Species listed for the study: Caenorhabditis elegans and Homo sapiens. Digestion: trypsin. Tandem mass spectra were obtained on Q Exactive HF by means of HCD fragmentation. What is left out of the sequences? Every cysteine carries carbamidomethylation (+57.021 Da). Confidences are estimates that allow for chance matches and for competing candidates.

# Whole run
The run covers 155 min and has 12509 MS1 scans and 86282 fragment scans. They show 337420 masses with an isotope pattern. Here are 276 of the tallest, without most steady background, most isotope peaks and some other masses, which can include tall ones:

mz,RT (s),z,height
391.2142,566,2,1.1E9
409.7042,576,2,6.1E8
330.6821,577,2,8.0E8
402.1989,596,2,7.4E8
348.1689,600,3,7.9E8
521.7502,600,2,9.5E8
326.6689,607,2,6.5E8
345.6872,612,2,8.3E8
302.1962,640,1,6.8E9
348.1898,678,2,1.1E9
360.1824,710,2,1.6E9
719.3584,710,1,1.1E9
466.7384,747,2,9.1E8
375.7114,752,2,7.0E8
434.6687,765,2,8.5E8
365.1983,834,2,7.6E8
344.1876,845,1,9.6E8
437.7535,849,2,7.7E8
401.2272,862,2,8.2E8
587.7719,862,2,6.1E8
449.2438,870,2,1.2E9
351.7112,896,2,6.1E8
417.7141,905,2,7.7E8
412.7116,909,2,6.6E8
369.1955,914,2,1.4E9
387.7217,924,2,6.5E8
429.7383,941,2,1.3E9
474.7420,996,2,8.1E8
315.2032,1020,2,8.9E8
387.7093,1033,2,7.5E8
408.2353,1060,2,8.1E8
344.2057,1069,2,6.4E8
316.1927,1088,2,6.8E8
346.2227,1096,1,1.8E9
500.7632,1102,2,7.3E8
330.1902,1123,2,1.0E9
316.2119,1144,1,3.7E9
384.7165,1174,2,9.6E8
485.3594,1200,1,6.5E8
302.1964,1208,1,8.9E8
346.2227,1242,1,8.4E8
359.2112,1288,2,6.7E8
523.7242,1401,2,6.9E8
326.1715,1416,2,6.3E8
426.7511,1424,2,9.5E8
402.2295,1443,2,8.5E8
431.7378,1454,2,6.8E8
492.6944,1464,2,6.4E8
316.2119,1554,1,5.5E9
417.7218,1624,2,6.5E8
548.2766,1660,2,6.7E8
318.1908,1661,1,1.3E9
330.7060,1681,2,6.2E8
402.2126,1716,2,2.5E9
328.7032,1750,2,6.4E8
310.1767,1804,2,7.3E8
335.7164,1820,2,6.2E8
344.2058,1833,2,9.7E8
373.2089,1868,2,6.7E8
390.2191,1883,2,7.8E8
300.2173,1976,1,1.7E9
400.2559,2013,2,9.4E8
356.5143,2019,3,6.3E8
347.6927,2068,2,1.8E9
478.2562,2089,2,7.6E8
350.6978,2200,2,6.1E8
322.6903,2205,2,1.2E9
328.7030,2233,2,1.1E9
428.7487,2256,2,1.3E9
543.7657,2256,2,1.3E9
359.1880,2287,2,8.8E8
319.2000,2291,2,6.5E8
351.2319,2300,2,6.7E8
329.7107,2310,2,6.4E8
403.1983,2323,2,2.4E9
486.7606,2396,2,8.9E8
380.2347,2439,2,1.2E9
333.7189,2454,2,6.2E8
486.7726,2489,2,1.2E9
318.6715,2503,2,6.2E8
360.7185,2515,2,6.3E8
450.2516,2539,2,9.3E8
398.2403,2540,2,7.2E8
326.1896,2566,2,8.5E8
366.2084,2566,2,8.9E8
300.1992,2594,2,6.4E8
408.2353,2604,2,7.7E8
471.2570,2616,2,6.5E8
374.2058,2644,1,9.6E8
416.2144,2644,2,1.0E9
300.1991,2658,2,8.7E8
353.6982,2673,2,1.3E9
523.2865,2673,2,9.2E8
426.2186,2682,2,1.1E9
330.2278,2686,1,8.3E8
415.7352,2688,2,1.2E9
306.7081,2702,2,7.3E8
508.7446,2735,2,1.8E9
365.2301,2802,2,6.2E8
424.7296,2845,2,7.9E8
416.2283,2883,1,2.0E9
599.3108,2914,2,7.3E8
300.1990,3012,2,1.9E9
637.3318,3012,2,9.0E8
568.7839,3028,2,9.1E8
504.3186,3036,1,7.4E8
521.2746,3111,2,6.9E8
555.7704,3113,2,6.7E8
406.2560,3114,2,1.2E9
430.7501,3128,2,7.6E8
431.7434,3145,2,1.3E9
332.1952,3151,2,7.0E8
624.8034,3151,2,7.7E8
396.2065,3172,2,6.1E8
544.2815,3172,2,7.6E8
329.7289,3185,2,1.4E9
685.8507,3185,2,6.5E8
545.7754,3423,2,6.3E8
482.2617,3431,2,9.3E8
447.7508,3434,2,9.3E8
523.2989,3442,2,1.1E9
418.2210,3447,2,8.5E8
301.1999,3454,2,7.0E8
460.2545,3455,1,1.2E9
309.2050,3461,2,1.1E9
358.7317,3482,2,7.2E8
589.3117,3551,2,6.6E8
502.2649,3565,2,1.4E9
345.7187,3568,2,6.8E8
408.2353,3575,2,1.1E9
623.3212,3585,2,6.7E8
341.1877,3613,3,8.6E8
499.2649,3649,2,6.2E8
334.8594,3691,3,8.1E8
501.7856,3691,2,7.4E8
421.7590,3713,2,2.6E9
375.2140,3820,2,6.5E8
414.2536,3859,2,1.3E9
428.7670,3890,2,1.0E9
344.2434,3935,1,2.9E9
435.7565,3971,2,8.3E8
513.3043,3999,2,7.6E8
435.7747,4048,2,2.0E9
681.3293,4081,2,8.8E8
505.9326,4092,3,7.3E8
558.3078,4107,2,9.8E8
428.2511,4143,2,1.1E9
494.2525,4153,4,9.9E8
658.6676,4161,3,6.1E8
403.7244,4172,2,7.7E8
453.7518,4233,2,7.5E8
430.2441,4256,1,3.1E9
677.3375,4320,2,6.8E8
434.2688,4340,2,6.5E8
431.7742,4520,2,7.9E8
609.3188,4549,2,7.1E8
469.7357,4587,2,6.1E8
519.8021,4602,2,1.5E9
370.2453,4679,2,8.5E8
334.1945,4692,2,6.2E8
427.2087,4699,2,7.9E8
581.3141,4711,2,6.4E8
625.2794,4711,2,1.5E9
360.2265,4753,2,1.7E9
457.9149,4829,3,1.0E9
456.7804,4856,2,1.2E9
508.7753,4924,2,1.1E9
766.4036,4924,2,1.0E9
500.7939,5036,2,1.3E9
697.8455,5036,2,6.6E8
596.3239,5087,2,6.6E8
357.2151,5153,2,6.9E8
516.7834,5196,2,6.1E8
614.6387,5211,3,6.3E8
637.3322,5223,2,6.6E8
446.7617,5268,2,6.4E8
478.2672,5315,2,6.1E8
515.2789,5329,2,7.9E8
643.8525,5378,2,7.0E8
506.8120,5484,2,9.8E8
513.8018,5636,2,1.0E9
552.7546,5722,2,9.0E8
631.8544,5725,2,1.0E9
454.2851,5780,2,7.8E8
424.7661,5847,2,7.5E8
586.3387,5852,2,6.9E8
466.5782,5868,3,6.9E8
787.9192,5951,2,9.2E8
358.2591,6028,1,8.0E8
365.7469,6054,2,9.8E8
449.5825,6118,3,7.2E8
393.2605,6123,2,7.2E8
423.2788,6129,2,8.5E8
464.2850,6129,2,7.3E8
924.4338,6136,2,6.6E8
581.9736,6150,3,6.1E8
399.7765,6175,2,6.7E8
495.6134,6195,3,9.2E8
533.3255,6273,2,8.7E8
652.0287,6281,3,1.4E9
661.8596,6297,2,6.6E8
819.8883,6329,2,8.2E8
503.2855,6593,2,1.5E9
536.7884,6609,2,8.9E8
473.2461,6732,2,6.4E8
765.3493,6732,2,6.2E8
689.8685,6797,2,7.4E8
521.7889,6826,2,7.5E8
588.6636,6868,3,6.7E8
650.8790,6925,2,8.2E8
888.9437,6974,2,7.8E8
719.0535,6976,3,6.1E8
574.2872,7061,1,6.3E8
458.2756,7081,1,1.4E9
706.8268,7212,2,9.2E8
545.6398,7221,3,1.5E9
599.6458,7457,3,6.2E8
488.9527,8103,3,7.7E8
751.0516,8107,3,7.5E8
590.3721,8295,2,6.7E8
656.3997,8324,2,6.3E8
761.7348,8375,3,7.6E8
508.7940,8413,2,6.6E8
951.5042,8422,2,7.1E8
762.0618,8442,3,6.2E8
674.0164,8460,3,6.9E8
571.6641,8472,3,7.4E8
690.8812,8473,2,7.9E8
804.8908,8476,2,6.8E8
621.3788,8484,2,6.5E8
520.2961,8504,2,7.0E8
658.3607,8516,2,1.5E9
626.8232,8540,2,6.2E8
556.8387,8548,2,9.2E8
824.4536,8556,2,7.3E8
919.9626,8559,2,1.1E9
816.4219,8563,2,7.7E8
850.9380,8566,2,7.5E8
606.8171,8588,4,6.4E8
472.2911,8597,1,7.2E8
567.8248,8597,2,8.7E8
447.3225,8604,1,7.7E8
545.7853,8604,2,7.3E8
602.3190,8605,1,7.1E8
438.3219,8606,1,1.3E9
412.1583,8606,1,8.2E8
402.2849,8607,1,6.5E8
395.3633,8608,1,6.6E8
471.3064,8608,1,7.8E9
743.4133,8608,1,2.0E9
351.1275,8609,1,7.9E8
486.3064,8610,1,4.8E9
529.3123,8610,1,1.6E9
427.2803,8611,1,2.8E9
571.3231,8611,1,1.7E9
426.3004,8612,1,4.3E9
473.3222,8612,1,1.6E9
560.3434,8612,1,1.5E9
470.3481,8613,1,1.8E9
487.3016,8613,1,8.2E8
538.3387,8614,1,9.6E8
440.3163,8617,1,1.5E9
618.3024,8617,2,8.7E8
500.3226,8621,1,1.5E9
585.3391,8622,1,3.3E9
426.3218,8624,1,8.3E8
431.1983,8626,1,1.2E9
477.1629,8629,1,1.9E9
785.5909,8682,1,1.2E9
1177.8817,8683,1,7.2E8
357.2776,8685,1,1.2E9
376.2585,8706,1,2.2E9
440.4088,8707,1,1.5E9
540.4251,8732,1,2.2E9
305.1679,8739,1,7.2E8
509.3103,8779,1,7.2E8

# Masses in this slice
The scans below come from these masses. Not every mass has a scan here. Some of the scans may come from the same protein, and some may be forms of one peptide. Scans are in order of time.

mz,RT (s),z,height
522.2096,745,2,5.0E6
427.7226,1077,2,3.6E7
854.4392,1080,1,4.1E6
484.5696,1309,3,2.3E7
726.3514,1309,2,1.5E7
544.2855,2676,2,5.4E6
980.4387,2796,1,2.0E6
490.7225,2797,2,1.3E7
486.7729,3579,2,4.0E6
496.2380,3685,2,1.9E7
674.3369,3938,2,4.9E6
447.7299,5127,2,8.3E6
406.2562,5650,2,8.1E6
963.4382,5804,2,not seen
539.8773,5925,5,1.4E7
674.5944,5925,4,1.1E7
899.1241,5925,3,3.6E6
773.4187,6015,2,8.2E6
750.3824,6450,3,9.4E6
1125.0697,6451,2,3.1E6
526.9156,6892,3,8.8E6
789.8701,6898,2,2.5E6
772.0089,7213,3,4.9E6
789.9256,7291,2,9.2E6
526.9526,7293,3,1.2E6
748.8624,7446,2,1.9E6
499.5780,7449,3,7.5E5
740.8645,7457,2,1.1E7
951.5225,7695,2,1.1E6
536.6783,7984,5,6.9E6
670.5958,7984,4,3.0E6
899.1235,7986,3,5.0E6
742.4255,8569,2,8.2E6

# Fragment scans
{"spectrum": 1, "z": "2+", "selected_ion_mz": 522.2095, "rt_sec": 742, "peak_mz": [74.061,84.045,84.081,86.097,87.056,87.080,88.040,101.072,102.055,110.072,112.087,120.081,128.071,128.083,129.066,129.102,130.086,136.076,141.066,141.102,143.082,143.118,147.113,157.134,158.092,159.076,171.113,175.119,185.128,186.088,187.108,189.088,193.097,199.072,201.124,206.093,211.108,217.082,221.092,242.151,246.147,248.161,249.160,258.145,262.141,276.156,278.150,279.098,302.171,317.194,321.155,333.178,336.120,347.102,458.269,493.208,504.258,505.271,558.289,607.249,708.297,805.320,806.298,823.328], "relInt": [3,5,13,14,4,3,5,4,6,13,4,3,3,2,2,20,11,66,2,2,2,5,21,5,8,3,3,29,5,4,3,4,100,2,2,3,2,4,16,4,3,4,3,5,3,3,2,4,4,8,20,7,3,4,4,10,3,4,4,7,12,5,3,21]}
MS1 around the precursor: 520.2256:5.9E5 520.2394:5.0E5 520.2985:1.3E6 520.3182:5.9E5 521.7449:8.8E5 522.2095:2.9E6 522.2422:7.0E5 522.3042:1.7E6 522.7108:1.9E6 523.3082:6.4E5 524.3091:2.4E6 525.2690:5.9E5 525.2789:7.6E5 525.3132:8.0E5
Suggested sequence: GYDTNCGEK - very high, 99%
Assigned peaks: a2 at 193.097, immonium Y at 136.076, y7 at 823.328, y1 at 147.113, y1-H2O at 129.102, b2 at 221.092, immonium K-NH3 at 84.081, y6 at 708.297, y1-NH3 at 130.086, y4 at 493.208, y3 at 333.178, y5 at 607.249, immonium E at 102.055, immonium E-H2O at 84.045, y7-H2O at 805.320, y2-H2O at 258.145, immonium D at 88.040, internal DT at 217.082, internal DT-CO at 189.088, internal YD at 279.098, immonium N at 87.056, internal CGE at 347.102, y7-NH3 at 806.298, immonium T at 74.061, b3 at 336.120, y2 at 276.156, internal DT-H2O at 199.072

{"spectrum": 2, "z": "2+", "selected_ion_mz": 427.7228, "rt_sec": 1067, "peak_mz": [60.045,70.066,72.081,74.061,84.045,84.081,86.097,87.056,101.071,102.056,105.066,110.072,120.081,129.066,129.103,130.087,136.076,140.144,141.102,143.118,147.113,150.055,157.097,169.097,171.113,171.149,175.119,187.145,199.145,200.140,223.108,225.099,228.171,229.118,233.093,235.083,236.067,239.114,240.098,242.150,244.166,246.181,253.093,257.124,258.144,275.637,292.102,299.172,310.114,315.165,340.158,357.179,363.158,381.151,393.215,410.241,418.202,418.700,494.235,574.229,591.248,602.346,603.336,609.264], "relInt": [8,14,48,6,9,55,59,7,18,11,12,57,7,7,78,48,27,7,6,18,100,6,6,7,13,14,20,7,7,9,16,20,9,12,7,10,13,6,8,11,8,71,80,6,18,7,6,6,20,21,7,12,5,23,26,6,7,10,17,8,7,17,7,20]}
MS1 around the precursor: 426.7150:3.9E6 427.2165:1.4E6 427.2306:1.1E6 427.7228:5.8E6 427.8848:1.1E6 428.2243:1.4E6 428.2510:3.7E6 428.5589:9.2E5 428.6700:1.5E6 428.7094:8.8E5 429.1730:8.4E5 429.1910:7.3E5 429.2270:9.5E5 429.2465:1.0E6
Suggested sequence: DHGAIDVK - very high, 99%
Assigned peaks: y1 at 147.113, b2 at 253.093, y1-H2O at 129.103, y2 at 246.181, immonium L/I at 86.097, immonium H at 110.072, immonium K-NH3 at 84.081, y1-NH3 at 130.087, immonium V at 72.081, b4 at 381.151, b6 at 609.264, b3 at 310.114, a2 at 225.099, internal GA-CO at 101.071, y6 at 602.346, b5 at 494.235, internal ID at 229.118, internal GAID at 357.179, internal GAI at 242.150, b2-H2O at 235.083, y2-H2O at 228.171, b6-H2O at 591.248, internal GA at 129.066, b3-H2O at 292.102

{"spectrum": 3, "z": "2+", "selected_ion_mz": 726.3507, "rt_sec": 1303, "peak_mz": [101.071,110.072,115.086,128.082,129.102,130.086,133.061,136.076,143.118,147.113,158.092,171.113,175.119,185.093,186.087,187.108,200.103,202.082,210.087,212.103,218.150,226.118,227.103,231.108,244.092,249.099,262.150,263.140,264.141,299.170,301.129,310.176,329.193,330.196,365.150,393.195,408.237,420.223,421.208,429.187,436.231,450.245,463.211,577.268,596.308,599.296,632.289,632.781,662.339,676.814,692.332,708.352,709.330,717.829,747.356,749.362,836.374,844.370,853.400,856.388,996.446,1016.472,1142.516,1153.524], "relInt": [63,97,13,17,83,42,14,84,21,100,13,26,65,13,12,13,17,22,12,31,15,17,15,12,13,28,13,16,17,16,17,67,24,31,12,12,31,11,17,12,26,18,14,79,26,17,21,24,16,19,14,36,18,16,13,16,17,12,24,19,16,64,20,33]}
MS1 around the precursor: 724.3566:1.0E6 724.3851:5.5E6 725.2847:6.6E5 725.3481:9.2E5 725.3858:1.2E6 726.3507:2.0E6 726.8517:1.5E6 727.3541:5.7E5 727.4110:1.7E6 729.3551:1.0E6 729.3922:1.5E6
Suggested sequence: VAQHYQESAQYK - very high, 99%
Assigned peaks: y1 at 147.113, immonium H at 110.072, immonium Y at 136.076, y1-H2O at 129.102, y9++ at 577.268, y2 at 310.176, y8 at 1016.472, immonium Q at 101.071, y1-NH3 at 130.086, y9 at 1153.524, a4 at 408.237, b4 at 436.231, y5 at 596.308, b2 at 171.113, y10-NH3++ at 632.781, y7 at 853.400, a2 at 143.118, y10-H2O++ at 632.289, b10 at 1142.516, b7 at 856.388, y11++ at 676.814, b6-H2O at 709.330, y7-NH3 at 836.374, y3-NH3 at 421.208, internal AQ at 200.103, internal HY at 301.129, b5 at 599.296, b9-H2O at 996.446, prec-NH3++ at 717.829, b3 at 299.170, b8-H2O++ at 463.211, internal QHY at 429.187, y3-H2O at 420.223

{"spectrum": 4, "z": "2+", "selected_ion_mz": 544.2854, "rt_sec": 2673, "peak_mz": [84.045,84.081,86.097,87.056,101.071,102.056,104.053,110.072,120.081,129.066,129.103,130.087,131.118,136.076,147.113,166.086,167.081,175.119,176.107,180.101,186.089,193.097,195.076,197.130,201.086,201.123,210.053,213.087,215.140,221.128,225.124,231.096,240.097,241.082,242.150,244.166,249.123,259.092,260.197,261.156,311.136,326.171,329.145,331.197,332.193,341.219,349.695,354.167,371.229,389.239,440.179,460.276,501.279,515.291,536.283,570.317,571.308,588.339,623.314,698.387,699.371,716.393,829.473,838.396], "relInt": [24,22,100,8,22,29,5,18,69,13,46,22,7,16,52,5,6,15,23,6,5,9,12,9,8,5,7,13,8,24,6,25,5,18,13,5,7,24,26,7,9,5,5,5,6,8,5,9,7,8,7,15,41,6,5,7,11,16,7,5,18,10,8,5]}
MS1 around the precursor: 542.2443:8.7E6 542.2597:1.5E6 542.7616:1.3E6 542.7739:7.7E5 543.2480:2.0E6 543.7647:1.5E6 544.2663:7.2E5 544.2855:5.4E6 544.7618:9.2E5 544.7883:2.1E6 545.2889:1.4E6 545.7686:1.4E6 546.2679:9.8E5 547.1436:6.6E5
Suggested sequence: EELQQAELK - very high, 99%
Assigned peaks: immonium L/I at 86.097, y1 at 147.113, y1-H2O at 129.103, a1 at 102.056, y2 at 260.197, a2 at 231.096, immonium E-H2O at 84.045, b2 at 259.092, immonium K-NH3 at 84.081, y1-NH3 at 130.087, immonium Q at 101.071, y6-NH3 at 699.371, b2-H2O at 241.082, y5 at 588.339, y4 at 460.276, internal LQ at 242.150, y5-NH3 at 571.308, y6 at 716.393, internal QAE-H2O at 311.136, b3-H2O at 354.167, internal AE at 201.086, y3 at 389.239, y7 at 829.473, y3-H2O at 371.229, y6-H2O++ at 349.695, internal QAE at 329.145, y6-H2O at 698.387

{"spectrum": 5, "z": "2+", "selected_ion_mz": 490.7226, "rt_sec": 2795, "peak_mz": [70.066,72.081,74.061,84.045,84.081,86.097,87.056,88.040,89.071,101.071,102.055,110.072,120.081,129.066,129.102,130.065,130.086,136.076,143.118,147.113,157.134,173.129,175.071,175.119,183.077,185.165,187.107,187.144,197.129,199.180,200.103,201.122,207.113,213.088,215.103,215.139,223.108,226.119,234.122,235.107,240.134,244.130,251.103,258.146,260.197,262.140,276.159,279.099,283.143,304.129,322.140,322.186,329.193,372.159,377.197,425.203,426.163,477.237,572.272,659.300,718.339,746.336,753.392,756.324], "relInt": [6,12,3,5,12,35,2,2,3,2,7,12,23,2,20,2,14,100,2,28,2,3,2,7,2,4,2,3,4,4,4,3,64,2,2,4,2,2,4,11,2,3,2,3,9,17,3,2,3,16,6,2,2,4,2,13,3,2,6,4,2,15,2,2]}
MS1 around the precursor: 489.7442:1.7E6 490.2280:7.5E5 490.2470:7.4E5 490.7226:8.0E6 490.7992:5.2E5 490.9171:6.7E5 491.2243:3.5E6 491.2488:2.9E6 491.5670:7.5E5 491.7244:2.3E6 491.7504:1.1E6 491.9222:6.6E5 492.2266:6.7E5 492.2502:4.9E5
Suggested sequence: AYSSFYDK - very high, 99%
Assigned peaks: immonium Y at 136.076, a2 at 207.113, y1 at 147.113, immonium F at 120.081, y1-H2O at 129.102, y2 at 262.140, b3-H2O at 304.129, y6 at 746.336, y1-NH3 at 130.086, y3 at 425.203, immonium K-NH3 at 84.081, b2 at 235.107, b3 at 322.140, y4 at 572.272, y5 at 659.300, internal FYD at 426.163, y2-H2O at 244.130, internal YS-CO at 223.108, immonium D at 88.040, internal YD at 279.099, internal YS at 251.103, internal SS at 175.071

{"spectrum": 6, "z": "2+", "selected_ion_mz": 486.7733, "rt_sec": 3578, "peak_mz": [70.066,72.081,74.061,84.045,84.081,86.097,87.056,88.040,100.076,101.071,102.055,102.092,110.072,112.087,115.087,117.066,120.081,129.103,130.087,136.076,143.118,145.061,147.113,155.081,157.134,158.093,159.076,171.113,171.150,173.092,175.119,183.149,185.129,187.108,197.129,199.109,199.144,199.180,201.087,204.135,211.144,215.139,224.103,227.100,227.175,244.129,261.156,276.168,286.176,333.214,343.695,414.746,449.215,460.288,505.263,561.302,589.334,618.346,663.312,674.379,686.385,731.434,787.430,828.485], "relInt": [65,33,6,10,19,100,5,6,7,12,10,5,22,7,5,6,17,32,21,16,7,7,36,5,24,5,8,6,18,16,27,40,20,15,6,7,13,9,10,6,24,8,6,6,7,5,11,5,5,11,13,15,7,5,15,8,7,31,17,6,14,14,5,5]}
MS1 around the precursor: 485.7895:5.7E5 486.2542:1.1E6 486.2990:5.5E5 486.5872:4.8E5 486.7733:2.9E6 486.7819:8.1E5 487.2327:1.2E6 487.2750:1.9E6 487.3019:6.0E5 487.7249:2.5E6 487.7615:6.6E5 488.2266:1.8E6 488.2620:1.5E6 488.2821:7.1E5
Suggested sequence: GSPLLGDSVK - very high, 99%
Assigned peaks: immonium L/I at 86.097, immonium P at 70.066, y1 at 147.113, immonium V at 72.081, y1-H2O at 129.103, y6 at 618.346, y1-NH3 at 130.087, immonium K-NH3 at 84.081, y8++ at 414.746, y5 at 505.263, y7 at 731.434, y3 at 333.214, b2 at 145.061, a2 at 117.066, immonium D at 88.040, b3-H2O at 224.103, y8 at 828.485, y5-H2O++ at 244.129

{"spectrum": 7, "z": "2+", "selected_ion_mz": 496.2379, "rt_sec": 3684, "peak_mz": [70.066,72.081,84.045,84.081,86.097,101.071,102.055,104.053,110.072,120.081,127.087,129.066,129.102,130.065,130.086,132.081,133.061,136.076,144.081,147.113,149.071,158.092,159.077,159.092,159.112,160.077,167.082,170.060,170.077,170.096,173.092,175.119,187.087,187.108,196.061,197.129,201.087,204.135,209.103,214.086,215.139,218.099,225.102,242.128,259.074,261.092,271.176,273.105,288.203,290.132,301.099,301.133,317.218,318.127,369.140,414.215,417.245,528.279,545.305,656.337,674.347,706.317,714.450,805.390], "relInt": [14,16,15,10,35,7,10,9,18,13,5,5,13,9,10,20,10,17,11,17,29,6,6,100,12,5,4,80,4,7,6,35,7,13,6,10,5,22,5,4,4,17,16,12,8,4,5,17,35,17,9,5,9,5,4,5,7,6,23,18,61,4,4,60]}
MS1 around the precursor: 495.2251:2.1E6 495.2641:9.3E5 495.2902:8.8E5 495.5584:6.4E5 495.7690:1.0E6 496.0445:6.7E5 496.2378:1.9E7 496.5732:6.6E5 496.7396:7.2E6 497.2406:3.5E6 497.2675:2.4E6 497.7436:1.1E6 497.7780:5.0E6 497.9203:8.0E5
Suggested sequence: WMEQEIR - very high, 99%
Assigned peaks: immonium W at 159.092, y5 at 674.347, y6 at 805.390, immonium L/I at 86.097, y2 at 288.203, y1 at 175.119, y4 at 545.305, y5-H2O at 656.337, a2 at 290.132, immonium E-H2O at 84.045, immonium E at 102.055, immonium M at 104.053, immonium Q at 101.071, y3 at 417.245, y1-NH3 at 158.092, y4-NH3 at 528.279, y2-NH3 at 271.176, b2 at 318.127, internal ME at 261.092

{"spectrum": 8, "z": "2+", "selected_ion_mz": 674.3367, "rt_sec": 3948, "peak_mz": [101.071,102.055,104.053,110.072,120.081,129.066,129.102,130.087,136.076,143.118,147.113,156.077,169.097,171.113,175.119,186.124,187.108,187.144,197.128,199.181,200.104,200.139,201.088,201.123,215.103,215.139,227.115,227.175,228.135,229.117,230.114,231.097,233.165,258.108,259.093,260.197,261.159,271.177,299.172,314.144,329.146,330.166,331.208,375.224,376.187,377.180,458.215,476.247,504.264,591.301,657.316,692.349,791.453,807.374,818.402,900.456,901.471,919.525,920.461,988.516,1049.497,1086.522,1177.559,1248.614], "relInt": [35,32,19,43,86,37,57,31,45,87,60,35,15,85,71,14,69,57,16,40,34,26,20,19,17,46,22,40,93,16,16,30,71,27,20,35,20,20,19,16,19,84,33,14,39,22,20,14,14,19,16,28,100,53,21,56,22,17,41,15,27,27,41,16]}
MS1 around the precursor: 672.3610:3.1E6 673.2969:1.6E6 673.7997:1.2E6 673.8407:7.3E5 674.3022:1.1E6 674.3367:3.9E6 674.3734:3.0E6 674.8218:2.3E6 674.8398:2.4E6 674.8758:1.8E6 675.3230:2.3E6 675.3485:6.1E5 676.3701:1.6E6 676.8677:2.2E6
Suggested sequence: VAGAELDTSEDLK - very high, 99%
Assigned peaks: b3 at 228.135, a2 at 143.118, b2 at 171.113, internal LDT at 330.166, y1 at 147.113, y1-H2O at 129.102, y7 at 807.374, y8 at 920.461, y11 at 1177.559, y2 at 260.197, internal AGA at 200.104, immonium E at 102.055, y1-NH3 at 130.087, y6 at 692.349, y9 at 1049.497, internal GAE at 258.108, a3 at 200.139, a4 at 271.177, y5 at 591.301, internal AGAE at 329.146, b4 at 299.172, y4 at 504.264, y3 at 375.224

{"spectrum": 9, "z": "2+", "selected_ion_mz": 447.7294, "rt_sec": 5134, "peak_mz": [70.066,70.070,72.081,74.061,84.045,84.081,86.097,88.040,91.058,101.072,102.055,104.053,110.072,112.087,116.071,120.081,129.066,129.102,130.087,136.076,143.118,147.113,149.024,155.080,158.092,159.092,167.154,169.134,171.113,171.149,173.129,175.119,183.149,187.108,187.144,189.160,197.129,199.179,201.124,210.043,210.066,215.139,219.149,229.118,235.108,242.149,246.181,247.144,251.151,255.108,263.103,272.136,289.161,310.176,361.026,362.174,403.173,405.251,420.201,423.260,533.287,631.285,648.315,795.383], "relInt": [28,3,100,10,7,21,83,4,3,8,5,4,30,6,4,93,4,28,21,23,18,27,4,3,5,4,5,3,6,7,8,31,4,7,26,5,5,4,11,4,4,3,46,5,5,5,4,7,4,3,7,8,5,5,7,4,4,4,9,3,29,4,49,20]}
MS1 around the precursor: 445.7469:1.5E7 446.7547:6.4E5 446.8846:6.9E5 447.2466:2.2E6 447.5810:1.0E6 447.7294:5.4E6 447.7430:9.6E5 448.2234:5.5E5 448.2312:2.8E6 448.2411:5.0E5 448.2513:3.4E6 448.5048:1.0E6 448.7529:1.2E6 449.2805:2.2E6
Suggested sequence: VFDLMNR - high, 95%
Assigned peaks: immonium V at 72.081, immonium F at 120.081, immonium L/I at 86.097, y5 at 648.315, a2 at 219.149, y1 at 175.119, y4 at 533.287, y6 at 795.383, internal DL-CO at 201.124, y3 at 420.201, y2-NH3 at 272.136, b2 at 247.144, internal FD at 263.103, immonium R-NH3 at 112.087, internal FD-CO at 235.108, internal DL at 229.118, y2 at 289.161, y1-NH3 at 158.092, y3-NH3 at 403.173, y5-NH3 at 631.285, b3 at 362.174, immonium M at 104.053, immonium D at 88.040

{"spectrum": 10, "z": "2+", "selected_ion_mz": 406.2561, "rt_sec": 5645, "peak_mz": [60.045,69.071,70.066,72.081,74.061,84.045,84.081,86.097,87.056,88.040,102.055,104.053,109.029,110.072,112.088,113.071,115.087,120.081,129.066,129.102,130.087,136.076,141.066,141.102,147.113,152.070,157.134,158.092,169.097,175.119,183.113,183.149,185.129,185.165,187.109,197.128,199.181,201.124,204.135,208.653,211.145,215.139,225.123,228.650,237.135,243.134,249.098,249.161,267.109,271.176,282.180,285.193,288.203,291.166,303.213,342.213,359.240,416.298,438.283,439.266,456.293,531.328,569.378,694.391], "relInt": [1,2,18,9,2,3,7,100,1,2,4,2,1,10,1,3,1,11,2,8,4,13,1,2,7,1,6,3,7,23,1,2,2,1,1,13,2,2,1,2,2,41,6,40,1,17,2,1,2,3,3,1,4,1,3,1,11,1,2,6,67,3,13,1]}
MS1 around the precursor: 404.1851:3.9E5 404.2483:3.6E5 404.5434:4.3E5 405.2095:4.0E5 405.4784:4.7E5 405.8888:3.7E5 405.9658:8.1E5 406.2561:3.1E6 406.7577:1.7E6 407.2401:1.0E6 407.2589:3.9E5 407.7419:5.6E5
Suggested sequence: ELLPALR - very high, 99%
Assigned peaks: immonium L/I at 86.097, y4 at 456.293, a2 at 215.139, y4++ at 228.650, y1 at 175.119, immonium P at 70.066, b2 at 243.134, y5 at 569.378, y3 at 359.240, internal PA at 169.097, internal AL-CO at 157.134, b2-H2O at 225.123, y4-NH3 at 439.266, a1 at 102.055, y2 at 288.203, immonium E-H2O at 84.045, internal LPA at 282.180, y2-NH3 at 271.176, y1-NH3 at 158.092, internal LP-CO at 183.149, internal PA-CO at 141.102, internal AL at 185.129, internal LP at 211.145, y4-H2O at 438.283, y3-NH3 at 342.213, immonium R-NH3 at 112.088, y5++ at 285.193

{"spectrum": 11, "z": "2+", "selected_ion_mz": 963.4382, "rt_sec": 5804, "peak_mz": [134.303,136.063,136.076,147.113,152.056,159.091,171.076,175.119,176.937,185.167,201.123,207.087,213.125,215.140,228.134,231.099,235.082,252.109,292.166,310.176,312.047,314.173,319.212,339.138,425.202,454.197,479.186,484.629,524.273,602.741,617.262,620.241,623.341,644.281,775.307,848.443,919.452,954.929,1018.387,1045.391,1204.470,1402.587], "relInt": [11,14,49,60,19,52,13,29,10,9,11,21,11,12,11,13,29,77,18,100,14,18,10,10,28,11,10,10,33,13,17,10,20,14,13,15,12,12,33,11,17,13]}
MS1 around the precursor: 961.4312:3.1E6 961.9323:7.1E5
Suggested sequence: HNSGTYN(+0.98)NEWVVVDYK - high, 85%; HNSGTYNN(+0.98)EWVVVDYK - very low, 5%
Same sequence; the site is what is uncertain.
Assigned peaks for the leading candidate: y2 at 310.176, b2 at 252.109, y1 at 147.113, immonium W at 159.091, immonium Y at 136.076, y4 at 524.273, b9 at 1018.387, b2-NH3 at 235.082, y3 at 425.202, y5 at 623.341, internal VVD at 314.173, y2-H2O at 292.166, b10 at 1204.470, b12 at 1402.587, b10++ at 602.741, b7 at 775.307, prec-NH3++ at 954.929, b3 at 339.138

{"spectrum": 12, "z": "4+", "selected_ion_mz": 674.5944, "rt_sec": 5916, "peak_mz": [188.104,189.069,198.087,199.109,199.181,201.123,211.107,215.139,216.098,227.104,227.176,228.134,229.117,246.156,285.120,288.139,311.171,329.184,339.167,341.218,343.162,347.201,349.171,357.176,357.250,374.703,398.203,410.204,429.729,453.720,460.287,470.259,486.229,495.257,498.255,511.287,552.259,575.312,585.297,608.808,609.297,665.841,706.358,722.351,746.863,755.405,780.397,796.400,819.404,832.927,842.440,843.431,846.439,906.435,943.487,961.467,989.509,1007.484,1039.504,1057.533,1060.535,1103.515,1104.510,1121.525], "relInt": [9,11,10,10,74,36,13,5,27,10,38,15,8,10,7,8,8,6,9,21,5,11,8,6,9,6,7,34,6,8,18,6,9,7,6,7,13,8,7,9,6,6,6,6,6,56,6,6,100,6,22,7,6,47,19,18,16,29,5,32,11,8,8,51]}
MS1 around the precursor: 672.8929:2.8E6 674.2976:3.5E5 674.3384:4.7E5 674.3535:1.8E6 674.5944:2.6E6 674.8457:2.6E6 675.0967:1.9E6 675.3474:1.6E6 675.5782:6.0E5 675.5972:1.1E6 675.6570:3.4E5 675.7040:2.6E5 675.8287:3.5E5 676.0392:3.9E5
Suggested sequence: EVQPETGIIHVVEQM(+15.99)PGHIVHSDK - high, 90%
Assigned peaks: a2 at 201.123, y9 at 989.509, b2-H2O at 211.107, y4 at 486.229, b3-H2O at 339.167, b2 at 229.117, y3 at 349.171, y9++ at 495.257, y5 at 585.297, b14++ at 780.397, a3 at 329.184, b3 at 357.176, y14++ at 796.400, y13++ at 746.863

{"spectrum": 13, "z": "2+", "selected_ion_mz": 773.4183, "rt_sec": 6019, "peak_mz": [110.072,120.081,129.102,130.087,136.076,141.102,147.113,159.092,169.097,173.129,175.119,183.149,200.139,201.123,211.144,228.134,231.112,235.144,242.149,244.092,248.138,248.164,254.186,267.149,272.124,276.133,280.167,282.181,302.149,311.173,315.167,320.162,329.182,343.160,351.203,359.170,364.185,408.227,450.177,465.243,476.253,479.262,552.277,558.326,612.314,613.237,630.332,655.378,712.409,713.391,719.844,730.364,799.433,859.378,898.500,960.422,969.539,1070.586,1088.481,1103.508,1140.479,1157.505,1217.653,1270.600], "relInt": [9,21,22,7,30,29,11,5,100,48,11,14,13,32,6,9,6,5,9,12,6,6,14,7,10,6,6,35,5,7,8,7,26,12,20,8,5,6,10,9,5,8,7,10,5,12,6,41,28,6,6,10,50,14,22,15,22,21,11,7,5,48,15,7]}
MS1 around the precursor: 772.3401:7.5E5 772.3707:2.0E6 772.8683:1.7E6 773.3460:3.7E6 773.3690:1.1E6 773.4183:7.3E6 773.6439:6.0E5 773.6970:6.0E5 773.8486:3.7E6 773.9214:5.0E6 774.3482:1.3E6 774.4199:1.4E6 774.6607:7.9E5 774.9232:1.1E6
Suggested sequence: SLQFTAVSGPPGGVTK - very high, 99%
Assigned peaks: y9 at 799.433, a2 at 173.129, y7 at 655.378, b2 at 201.123, b3 at 329.182, y10 at 898.500, y1-H2O at 129.102, y11 at 969.539, immonium F at 120.081, y12 at 1070.586, y13 at 1217.653, y1 at 147.113, y6 at 558.326, internal AVSG at 315.167, y1-NH3 at 130.087, b3-H2O at 311.173, internal FTA at 320.162, internal PPGGV at 408.227, b6-H2O at 630.332, y2 at 248.164, b4 at 476.253, internal FTA-H2O at 302.149

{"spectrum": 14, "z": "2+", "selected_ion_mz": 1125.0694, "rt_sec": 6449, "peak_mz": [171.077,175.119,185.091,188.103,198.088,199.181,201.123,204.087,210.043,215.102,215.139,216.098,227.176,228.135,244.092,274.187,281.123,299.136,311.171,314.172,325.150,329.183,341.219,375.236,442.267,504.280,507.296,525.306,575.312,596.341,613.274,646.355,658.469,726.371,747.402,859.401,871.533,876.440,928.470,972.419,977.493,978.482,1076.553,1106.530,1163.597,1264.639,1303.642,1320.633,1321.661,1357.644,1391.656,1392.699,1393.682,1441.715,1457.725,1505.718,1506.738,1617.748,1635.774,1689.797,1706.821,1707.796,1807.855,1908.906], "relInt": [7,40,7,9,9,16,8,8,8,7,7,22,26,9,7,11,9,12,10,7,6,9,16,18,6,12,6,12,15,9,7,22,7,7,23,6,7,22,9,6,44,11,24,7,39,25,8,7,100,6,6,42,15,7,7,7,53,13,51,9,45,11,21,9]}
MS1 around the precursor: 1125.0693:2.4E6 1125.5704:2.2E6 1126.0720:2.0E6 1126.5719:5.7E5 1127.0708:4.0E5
Suggested sequence: LLNTTAENAGTSVTETAAETVR - very high, 99%
Assigned peaks: y13 at 1321.661, y15 at 1506.738, y16 at 1635.774, y17 at 1706.821, y9 at 977.493, y14 at 1392.699, y1 at 175.119, y11 at 1163.597, b2 at 227.176, y12 at 1264.639, y10 at 1076.553, y7 at 747.402, internal NT at 216.098, y6 at 646.355, y8 at 876.440, y18 at 1807.855, y3 at 375.236, a2 at 199.181, b3 at 341.219, y5 at 575.312, y4 at 504.280, b5-H2O at 525.306, y2 at 274.187, internal LNT-H2O at 311.171, internal LNT at 329.183, internal NT-H2O at 198.088, y19 at 1908.906, b9 at 928.470, y17-NH3 at 1689.797, b6-H2O at 596.341, internal LN at 228.135, internal NT-CO at 188.103, y13-H2O at 1303.642, internal VT at 201.123, internal EN at 244.092, b7-NH3 at 726.371, b4 at 442.267

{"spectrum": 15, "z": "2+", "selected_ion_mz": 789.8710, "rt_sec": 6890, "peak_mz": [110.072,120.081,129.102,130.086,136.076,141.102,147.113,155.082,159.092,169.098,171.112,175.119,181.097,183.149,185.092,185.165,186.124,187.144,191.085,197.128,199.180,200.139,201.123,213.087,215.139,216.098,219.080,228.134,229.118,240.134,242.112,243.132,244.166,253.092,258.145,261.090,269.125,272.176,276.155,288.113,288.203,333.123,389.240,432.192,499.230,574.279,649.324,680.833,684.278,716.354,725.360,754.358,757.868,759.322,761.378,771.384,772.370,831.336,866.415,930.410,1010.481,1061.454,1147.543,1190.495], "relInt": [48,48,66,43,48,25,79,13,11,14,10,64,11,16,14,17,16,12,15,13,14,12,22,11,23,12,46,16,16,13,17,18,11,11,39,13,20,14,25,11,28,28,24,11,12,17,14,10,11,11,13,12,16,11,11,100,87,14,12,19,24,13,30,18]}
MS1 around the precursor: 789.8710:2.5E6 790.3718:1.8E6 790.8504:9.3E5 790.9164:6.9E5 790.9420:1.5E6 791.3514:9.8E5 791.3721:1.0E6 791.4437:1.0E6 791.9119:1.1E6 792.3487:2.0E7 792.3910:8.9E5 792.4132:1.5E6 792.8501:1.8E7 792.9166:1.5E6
Suggested sequence: M(+15.99)ANVHDFVMELEK - very high, 99%
Assigned peaks: y1 at 147.113, y1-H2O at 129.102, immonium H at 110.072, immonium F at 120.081, b2 at 219.080, y1-NH3 at 130.086, y2-H2O at 258.145, y9 at 1147.543, b3 at 333.123, y2 at 276.155, y3 at 389.240, y8 at 1010.481, b3-CH4SO at 269.125, b8 at 930.410, b10 at 1190.495, y9++ at 574.279, prec-CH4SO++ at 757.868, a2 at 191.085, b7 at 831.336, y5 at 649.324, b2-CH4SO at 155.082, b9 at 1061.454, internal VHDF at 499.230, b8-CH4SO at 866.415, b6 at 684.278, y12++ at 716.354, b4 at 432.192, y11++ at 680.833

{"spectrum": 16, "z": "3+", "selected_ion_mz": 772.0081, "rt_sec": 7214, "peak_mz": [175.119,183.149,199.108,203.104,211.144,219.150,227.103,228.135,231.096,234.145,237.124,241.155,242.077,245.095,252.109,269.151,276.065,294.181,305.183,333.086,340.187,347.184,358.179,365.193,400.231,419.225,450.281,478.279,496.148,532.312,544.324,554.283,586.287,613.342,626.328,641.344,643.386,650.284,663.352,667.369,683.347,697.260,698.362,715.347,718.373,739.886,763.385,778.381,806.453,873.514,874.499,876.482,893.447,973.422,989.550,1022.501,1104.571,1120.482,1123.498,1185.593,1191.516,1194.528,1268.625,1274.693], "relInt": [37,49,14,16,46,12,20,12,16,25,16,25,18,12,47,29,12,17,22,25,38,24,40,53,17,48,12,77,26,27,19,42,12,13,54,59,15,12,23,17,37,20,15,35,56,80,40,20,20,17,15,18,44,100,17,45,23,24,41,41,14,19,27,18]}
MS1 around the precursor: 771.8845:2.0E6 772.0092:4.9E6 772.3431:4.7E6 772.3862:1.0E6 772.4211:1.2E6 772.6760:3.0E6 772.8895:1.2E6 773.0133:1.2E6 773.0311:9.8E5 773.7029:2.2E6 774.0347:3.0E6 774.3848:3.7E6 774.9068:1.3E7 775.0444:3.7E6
Suggested sequence: HNILYGCDFATEDDMLNASK - very high, 99%
Assigned peaks: b8 at 973.422, b4 at 478.279, b5 at 641.344, b3 at 365.193, y4 at 419.225, b2 at 252.109, y10 at 1123.498, y5 at 532.312, internal YGCD at 496.148, y2 at 234.145, internal GCD at 333.086, b9 at 1120.482, b3-H2O at 347.184, y6 at 663.352, y3 at 305.183, y7 at 778.381, y11 at 1194.528, b6 at 698.362, b10 at 1191.516, a4 at 450.281

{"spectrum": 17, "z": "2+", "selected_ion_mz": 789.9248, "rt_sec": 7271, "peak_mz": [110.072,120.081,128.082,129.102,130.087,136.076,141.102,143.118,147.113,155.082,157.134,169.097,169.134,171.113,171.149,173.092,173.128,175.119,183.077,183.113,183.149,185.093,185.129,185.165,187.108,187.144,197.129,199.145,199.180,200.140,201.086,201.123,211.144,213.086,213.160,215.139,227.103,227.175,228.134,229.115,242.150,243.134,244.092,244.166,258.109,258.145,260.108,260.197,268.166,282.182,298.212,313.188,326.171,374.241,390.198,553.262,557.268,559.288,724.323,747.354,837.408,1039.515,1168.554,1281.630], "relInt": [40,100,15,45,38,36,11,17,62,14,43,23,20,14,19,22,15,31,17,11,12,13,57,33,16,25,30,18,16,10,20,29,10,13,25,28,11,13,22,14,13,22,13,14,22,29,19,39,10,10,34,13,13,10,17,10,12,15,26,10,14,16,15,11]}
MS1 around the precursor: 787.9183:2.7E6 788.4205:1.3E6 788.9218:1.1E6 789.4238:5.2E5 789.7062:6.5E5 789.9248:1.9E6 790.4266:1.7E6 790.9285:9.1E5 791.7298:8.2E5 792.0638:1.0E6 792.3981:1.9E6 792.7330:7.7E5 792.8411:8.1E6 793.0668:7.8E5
Suggested sequence: LAILETTIGNYNEK - very high, 99%
Assigned peaks: y1 at 147.113, b2 at 185.129, y1-H2O at 129.102, a2 at 157.134, y1-NH3 at 130.087, immonium Y at 136.076, b3 at 298.212, y2-H2O at 258.145, y6 at 724.323, y3 at 390.198, y10 at 1168.554, y7 at 837.408, y11 at 1281.630, y4 at 553.262

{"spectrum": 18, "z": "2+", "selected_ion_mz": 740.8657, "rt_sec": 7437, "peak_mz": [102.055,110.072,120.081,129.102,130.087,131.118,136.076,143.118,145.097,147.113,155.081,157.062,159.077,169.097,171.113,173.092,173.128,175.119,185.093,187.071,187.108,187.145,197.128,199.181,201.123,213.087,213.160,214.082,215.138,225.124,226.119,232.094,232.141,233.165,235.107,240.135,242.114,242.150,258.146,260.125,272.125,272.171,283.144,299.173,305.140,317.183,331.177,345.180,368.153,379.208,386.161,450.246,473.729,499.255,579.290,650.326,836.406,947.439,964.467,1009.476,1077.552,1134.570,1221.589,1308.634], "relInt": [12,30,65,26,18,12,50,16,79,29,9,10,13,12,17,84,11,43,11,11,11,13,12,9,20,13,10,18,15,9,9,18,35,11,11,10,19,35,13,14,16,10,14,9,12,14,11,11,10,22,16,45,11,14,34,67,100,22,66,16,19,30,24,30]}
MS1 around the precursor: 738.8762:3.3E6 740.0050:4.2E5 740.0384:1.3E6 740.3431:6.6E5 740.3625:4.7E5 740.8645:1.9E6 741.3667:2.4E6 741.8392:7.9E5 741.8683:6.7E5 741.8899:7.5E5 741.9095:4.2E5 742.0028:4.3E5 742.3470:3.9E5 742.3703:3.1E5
Suggested sequence: TASSGLQWAEAFGR - very high, 99%
Assigned peaks: y7 at 836.406, b2 at 173.092, a2 at 145.097, y6 at 650.326, y8 at 964.467, immonium F at 120.081, y4 at 450.246, y1 at 175.119, y2 at 232.141, internal LQ at 242.150, y5 at 579.290, y12 at 1308.634, y10 at 1134.570, y3 at 379.208, y8-NH3 at 947.439, y9 at 1077.552, b3-H2O at 242.114, internal SSG-H2O at 214.082, internal SSG at 232.094, internal GL at 171.113, internal GL-CO at 143.118, internal AEA at 272.125, b3 at 260.125, b6-H2O at 499.255, internal SGL at 258.146, internal AS at 159.077, immonium E at 102.055, y8-H2O++ at 473.729, internal SSGL at 345.180, internal SGL-H2O at 240.135, b2-H2O at 155.081, internal GLQ at 299.173

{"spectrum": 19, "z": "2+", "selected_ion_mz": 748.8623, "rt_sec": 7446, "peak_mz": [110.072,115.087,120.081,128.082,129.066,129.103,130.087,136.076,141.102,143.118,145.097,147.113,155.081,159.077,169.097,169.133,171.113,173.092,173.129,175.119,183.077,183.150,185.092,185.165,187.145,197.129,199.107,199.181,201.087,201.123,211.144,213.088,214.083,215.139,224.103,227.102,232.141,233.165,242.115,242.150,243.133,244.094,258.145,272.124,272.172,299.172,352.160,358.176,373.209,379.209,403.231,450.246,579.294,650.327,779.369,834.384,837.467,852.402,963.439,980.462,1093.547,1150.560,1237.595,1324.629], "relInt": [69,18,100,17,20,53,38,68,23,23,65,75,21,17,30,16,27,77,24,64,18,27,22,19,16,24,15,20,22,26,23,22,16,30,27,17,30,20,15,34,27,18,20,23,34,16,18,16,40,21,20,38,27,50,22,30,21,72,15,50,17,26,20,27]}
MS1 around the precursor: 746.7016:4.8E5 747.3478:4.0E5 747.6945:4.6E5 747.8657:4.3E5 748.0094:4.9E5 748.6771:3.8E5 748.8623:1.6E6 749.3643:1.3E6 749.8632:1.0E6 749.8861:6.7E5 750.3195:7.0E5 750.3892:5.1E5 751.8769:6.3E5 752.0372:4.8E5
Compared with scan 18, the neutral mass is about 15.99 Da heavier. Shared peaks include that scan's b2, y1, y2, y3, y4, y5 and y6. Moved by the same mass: scan 18's y7 to 852.402, y8 to 980.462, y9 to 1093.547, y10 to 1150.560, y12 to 1324.629.
Suggested sequence: TASSGLQW(+15.99)AEAFGR - high, 90%
Assigned peaks: immonium F at 120.081, b2 at 173.092, y7 at 852.402, a2 at 145.097, y1 at 175.119, y8 at 980.462, y6 at 650.327, y4 at 450.246, y2 at 232.141, y7-H2O at 834.384, y12 at 1324.629, y5 at 579.294, y10 at 1150.560, internal AEA at 272.124, y3 at 379.209, b2-H2O at 155.081, y11 at 1237.595, internal SGL at 258.145, y9 at 1093.547, internal GLQ at 299.172, y8-NH3 at 963.439, b3-H2O at 242.115

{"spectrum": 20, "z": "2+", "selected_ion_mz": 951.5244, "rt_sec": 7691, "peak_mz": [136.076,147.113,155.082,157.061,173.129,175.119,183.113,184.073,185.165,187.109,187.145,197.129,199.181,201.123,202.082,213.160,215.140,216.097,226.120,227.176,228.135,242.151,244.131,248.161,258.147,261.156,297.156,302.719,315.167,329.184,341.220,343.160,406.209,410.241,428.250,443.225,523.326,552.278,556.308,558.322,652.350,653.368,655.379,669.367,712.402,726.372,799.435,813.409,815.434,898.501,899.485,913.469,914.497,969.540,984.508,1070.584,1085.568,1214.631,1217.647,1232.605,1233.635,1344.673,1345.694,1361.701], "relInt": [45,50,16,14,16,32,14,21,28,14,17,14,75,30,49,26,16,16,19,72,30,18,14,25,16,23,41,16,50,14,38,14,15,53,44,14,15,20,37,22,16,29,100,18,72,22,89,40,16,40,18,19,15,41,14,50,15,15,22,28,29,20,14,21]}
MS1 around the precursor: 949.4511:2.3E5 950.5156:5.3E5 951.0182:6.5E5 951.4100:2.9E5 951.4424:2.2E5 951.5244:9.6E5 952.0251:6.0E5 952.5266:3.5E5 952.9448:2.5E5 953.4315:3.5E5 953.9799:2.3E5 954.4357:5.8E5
Suggested sequence: unassigned

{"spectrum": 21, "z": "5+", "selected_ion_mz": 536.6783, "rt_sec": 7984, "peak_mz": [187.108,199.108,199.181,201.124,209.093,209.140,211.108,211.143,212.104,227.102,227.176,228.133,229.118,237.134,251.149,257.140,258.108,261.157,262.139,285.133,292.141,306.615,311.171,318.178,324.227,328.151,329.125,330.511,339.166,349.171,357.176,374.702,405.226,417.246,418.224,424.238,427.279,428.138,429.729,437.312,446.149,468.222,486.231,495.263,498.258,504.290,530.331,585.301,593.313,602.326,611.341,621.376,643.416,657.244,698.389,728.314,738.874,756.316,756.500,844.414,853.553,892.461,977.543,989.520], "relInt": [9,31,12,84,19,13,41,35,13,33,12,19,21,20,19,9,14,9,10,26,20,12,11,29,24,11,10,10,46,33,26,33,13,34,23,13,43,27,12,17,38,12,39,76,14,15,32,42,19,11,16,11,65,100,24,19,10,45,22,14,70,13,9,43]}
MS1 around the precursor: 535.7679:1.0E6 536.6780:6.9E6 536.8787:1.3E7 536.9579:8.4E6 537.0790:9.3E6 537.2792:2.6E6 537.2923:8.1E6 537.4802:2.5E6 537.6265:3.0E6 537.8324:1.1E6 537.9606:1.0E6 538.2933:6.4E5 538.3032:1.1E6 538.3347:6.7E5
Against scan 12, the neutral mass is about 15.99 Da lighter. The peaks in common include that scan's b2, b3, y3, y4, y5, y9 and y9++. Shifted by that mass, divided by the ion's charge: that scan's y13++ to 738.874.
Suggested sequence: EVQPETGIIHVVEQMPGHIVHSDK - high, 90%
Assigned peaks: a2 at 201.124, y9++ at 495.263, b3-H2O at 339.166, y9 at 989.520, y5 at 585.301, b2-H2O at 211.108, y4 at 486.231, y3 at 349.171, b3 at 357.176, y6 at 698.389, y7++ at 418.224, b2 at 229.118, internal PGH at 292.141, b11-H2O++ at 593.313, internal PETGII at 611.341, internal PGHIV at 504.290, internal PETGI at 498.258, internal PGHI at 405.226, y8 at 892.461, y4-H2O at 468.222, b11++ at 602.326, internal PET at 328.151, y9+++ at 330.511, y13++ at 738.874, y2 at 262.139

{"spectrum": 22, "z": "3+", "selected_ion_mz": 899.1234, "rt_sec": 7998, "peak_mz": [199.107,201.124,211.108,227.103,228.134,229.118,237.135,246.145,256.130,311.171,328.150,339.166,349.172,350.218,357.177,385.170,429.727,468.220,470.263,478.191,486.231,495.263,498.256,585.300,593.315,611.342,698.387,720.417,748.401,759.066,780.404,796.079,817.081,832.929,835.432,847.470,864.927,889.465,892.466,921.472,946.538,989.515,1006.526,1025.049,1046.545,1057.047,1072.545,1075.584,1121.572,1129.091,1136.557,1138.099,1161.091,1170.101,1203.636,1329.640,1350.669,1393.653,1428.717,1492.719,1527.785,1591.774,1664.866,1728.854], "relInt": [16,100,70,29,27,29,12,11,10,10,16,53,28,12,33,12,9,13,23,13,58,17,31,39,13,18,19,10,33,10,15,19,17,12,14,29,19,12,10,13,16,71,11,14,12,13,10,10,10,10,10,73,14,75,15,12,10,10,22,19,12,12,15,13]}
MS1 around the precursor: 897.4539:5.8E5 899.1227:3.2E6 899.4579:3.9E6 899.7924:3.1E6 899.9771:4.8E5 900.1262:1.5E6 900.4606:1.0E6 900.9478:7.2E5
The same neutral mass as scan 12, in a different charge state, but 35 min later. Recurring here: that scan's b2, b3, b14++, y3, y4, y5, y9 and y9++.
Suggested sequence: EVQPETGIIHVVEQM(+15.99)PGHIVHSDK - very high, 99%
Assigned peaks: a2 at 201.124, y21++ at 1170.101, y21-CH4SO++ at 1138.099, y9 at 989.515, b2-H2O at 211.108, y4 at 486.231, b3-H2O at 339.166, y5 at 585.300, b3 at 357.177, internal PETGI at 498.256, b2 at 229.118, internal PE at 227.103, y3 at 349.172, internal VQ at 228.134, y13-CH4SO at 1428.717, y13 at 1492.719, y15++ at 864.927, y6 at 698.387, internal PETGII at 611.342, y9++ at 495.263, internal PET at 328.150, internal PE-CO at 199.107, b11 at 1203.636, b14++ at 780.404, y7 at 835.432, y21-H2O++ at 1161.091, y19-CH4SO++ at 1025.049, y4-H2O at 468.220, y19++ at 1057.047, y15 at 1728.854, y16++ at 921.472, b11-H2O++ at 593.315, y16-CH4SO++ at 889.465, internal PETG at 385.170, internal IHV at 350.218, y15-CH4SO++ at 832.929, y14-CH4SO at 1527.785, internal HV at 237.135, y14 at 1591.774, y18++ at 1006.526, y8 at 892.466, y10 at 1136.557, y20++ at 1121.572, y12 at 1393.653

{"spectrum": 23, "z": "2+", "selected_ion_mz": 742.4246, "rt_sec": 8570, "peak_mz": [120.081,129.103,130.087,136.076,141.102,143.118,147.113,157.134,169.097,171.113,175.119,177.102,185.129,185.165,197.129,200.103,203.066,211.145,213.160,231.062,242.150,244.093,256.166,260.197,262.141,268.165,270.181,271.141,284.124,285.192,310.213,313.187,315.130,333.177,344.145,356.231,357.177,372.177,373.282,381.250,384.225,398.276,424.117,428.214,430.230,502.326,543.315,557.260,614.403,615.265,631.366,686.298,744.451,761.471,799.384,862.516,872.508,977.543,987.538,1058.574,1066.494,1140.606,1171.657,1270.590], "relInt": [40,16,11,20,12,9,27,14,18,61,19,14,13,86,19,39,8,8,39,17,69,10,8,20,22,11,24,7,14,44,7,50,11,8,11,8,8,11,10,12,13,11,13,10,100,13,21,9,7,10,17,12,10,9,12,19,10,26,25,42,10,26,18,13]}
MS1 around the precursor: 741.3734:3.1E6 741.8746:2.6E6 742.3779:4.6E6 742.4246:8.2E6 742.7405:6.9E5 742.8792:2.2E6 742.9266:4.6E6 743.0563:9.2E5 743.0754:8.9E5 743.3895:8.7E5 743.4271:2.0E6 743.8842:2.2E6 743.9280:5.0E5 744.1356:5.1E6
Suggested sequence: IGAALADQIEEILK - very high, 99%
Assigned peaks: b3 at 242.150, b2 at 171.113, b4 at 313.187, a4 at 285.192, y9 at 1058.574, internal GAA at 200.103, y1 at 147.113, y8 at 987.538, y2 at 260.197, y10 at 1171.657, y5 at 631.366, y1-H2O at 129.103, y4 at 502.326, internal IEE at 372.177, y1-NH3 at 130.087, internal ADQ at 315.130, y6 at 744.451, y3 at 373.282, y7 at 872.508, internal LADQ at 428.214, a2 at 143.118, internal AAL at 256.166, internal DQI at 357.177

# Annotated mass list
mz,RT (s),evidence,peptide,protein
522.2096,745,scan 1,GYDTNCGEK,haf-2
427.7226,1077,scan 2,DHGAIDVK,Y37D8A.2
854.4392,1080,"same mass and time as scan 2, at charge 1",DHGAIDVK,Y37D8A.2
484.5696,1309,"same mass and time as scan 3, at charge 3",VAQHYQESAQYK,K05C4.2
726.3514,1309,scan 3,VAQHYQESAQYK,K05C4.2
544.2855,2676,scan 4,EELQQAELK,pqn-27
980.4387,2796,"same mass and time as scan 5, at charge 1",AYSSFYDK,haf-2
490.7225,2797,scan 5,AYSSFYDK,haf-2
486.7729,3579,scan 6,GSPLLGDSVK,pqn-27
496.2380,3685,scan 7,WMEQEIR,Y37D8A.2
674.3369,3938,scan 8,VAGAELDTSEDLK,pqn-27
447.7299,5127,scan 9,VFDLMNR,haf-2
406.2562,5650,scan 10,ELLPALR,"DeHydrogenases, Short chain (Q95QH4)"
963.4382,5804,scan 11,HNSGTYN(+0.98)NEWVVVDYK (site uncertain),Y37D8A.2
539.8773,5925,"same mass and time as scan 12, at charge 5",EVQPETGIIHVVEQM(+15.99)PGHIVHSDK,Y37D8A.2
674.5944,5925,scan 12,EVQPETGIIHVVEQM(+15.99)PGHIVHSDK,Y37D8A.2
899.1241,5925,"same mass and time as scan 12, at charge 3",EVQPETGIIHVVEQM(+15.99)PGHIVHSDK,Y37D8A.2
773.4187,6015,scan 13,SLQFTAVSGPPGGVTK,Y37D8A.2
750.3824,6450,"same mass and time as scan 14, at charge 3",LLNTTAENAGTSVTETAAETVR,haf-2
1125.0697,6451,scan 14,LLNTTAENAGTSVTETAAETVR,haf-2
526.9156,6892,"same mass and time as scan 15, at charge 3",M(+15.99)ANVHDFVMELEK,haf-2
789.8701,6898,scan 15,M(+15.99)ANVHDFVMELEK,haf-2
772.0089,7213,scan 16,HNILYGCDFATEDDMLNASK,haf-2
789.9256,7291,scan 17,LAILETTIGNYNEK,Y37D8A.2
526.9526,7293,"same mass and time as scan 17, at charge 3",LAILETTIGNYNEK,Y37D8A.2
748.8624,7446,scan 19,TASSGLQW(+15.99)AEAFGR,Y37D8A.2
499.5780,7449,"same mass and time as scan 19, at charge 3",TASSGLQW(+15.99)AEAFGR,Y37D8A.2
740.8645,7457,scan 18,TASSGLQWAEAFGR,Y37D8A.2
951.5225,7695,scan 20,unknown,-
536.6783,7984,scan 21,EVQPETGIIHVVEQMPGHIVHSDK,Y37D8A.2
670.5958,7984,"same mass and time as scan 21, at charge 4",EVQPETGIIHVVEQMPGHIVHSDK,Y37D8A.2
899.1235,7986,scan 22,EVQPETGIIHVVEQM(+15.99)PGHIVHSDK,Y37D8A.2
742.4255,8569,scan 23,IGAALADQIEEILK,pqn-27

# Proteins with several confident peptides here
- Scans 1, 5, 9, 14, 15 and 16: 6 peptides of ABC-type antigen peptide transporter (haf-2, O02086). These scans cover residues 152-173, 368-375, 502-508 and 620-661 of its 773 residues.
- Scans 2, 7, 11, 12, 13, 17, 18, 19, 21 and 22: 7 peptides of Putative phospholipase B-like 1 (Y37D8A.2, Q9XWV2). These scans cover residues 131-137, 278-291, 313-342, 349-372, 485-492 and 501-516 of its 571 residues.
- Scans 4, 6, 8 and 23: 4 peptides of Prion-like-(Q/N-rich)-domain-bearing protein (pqn-27, O02238). These scans cover residues 333-346, 363-375, 391-400 and 494-502 of its 534 residues.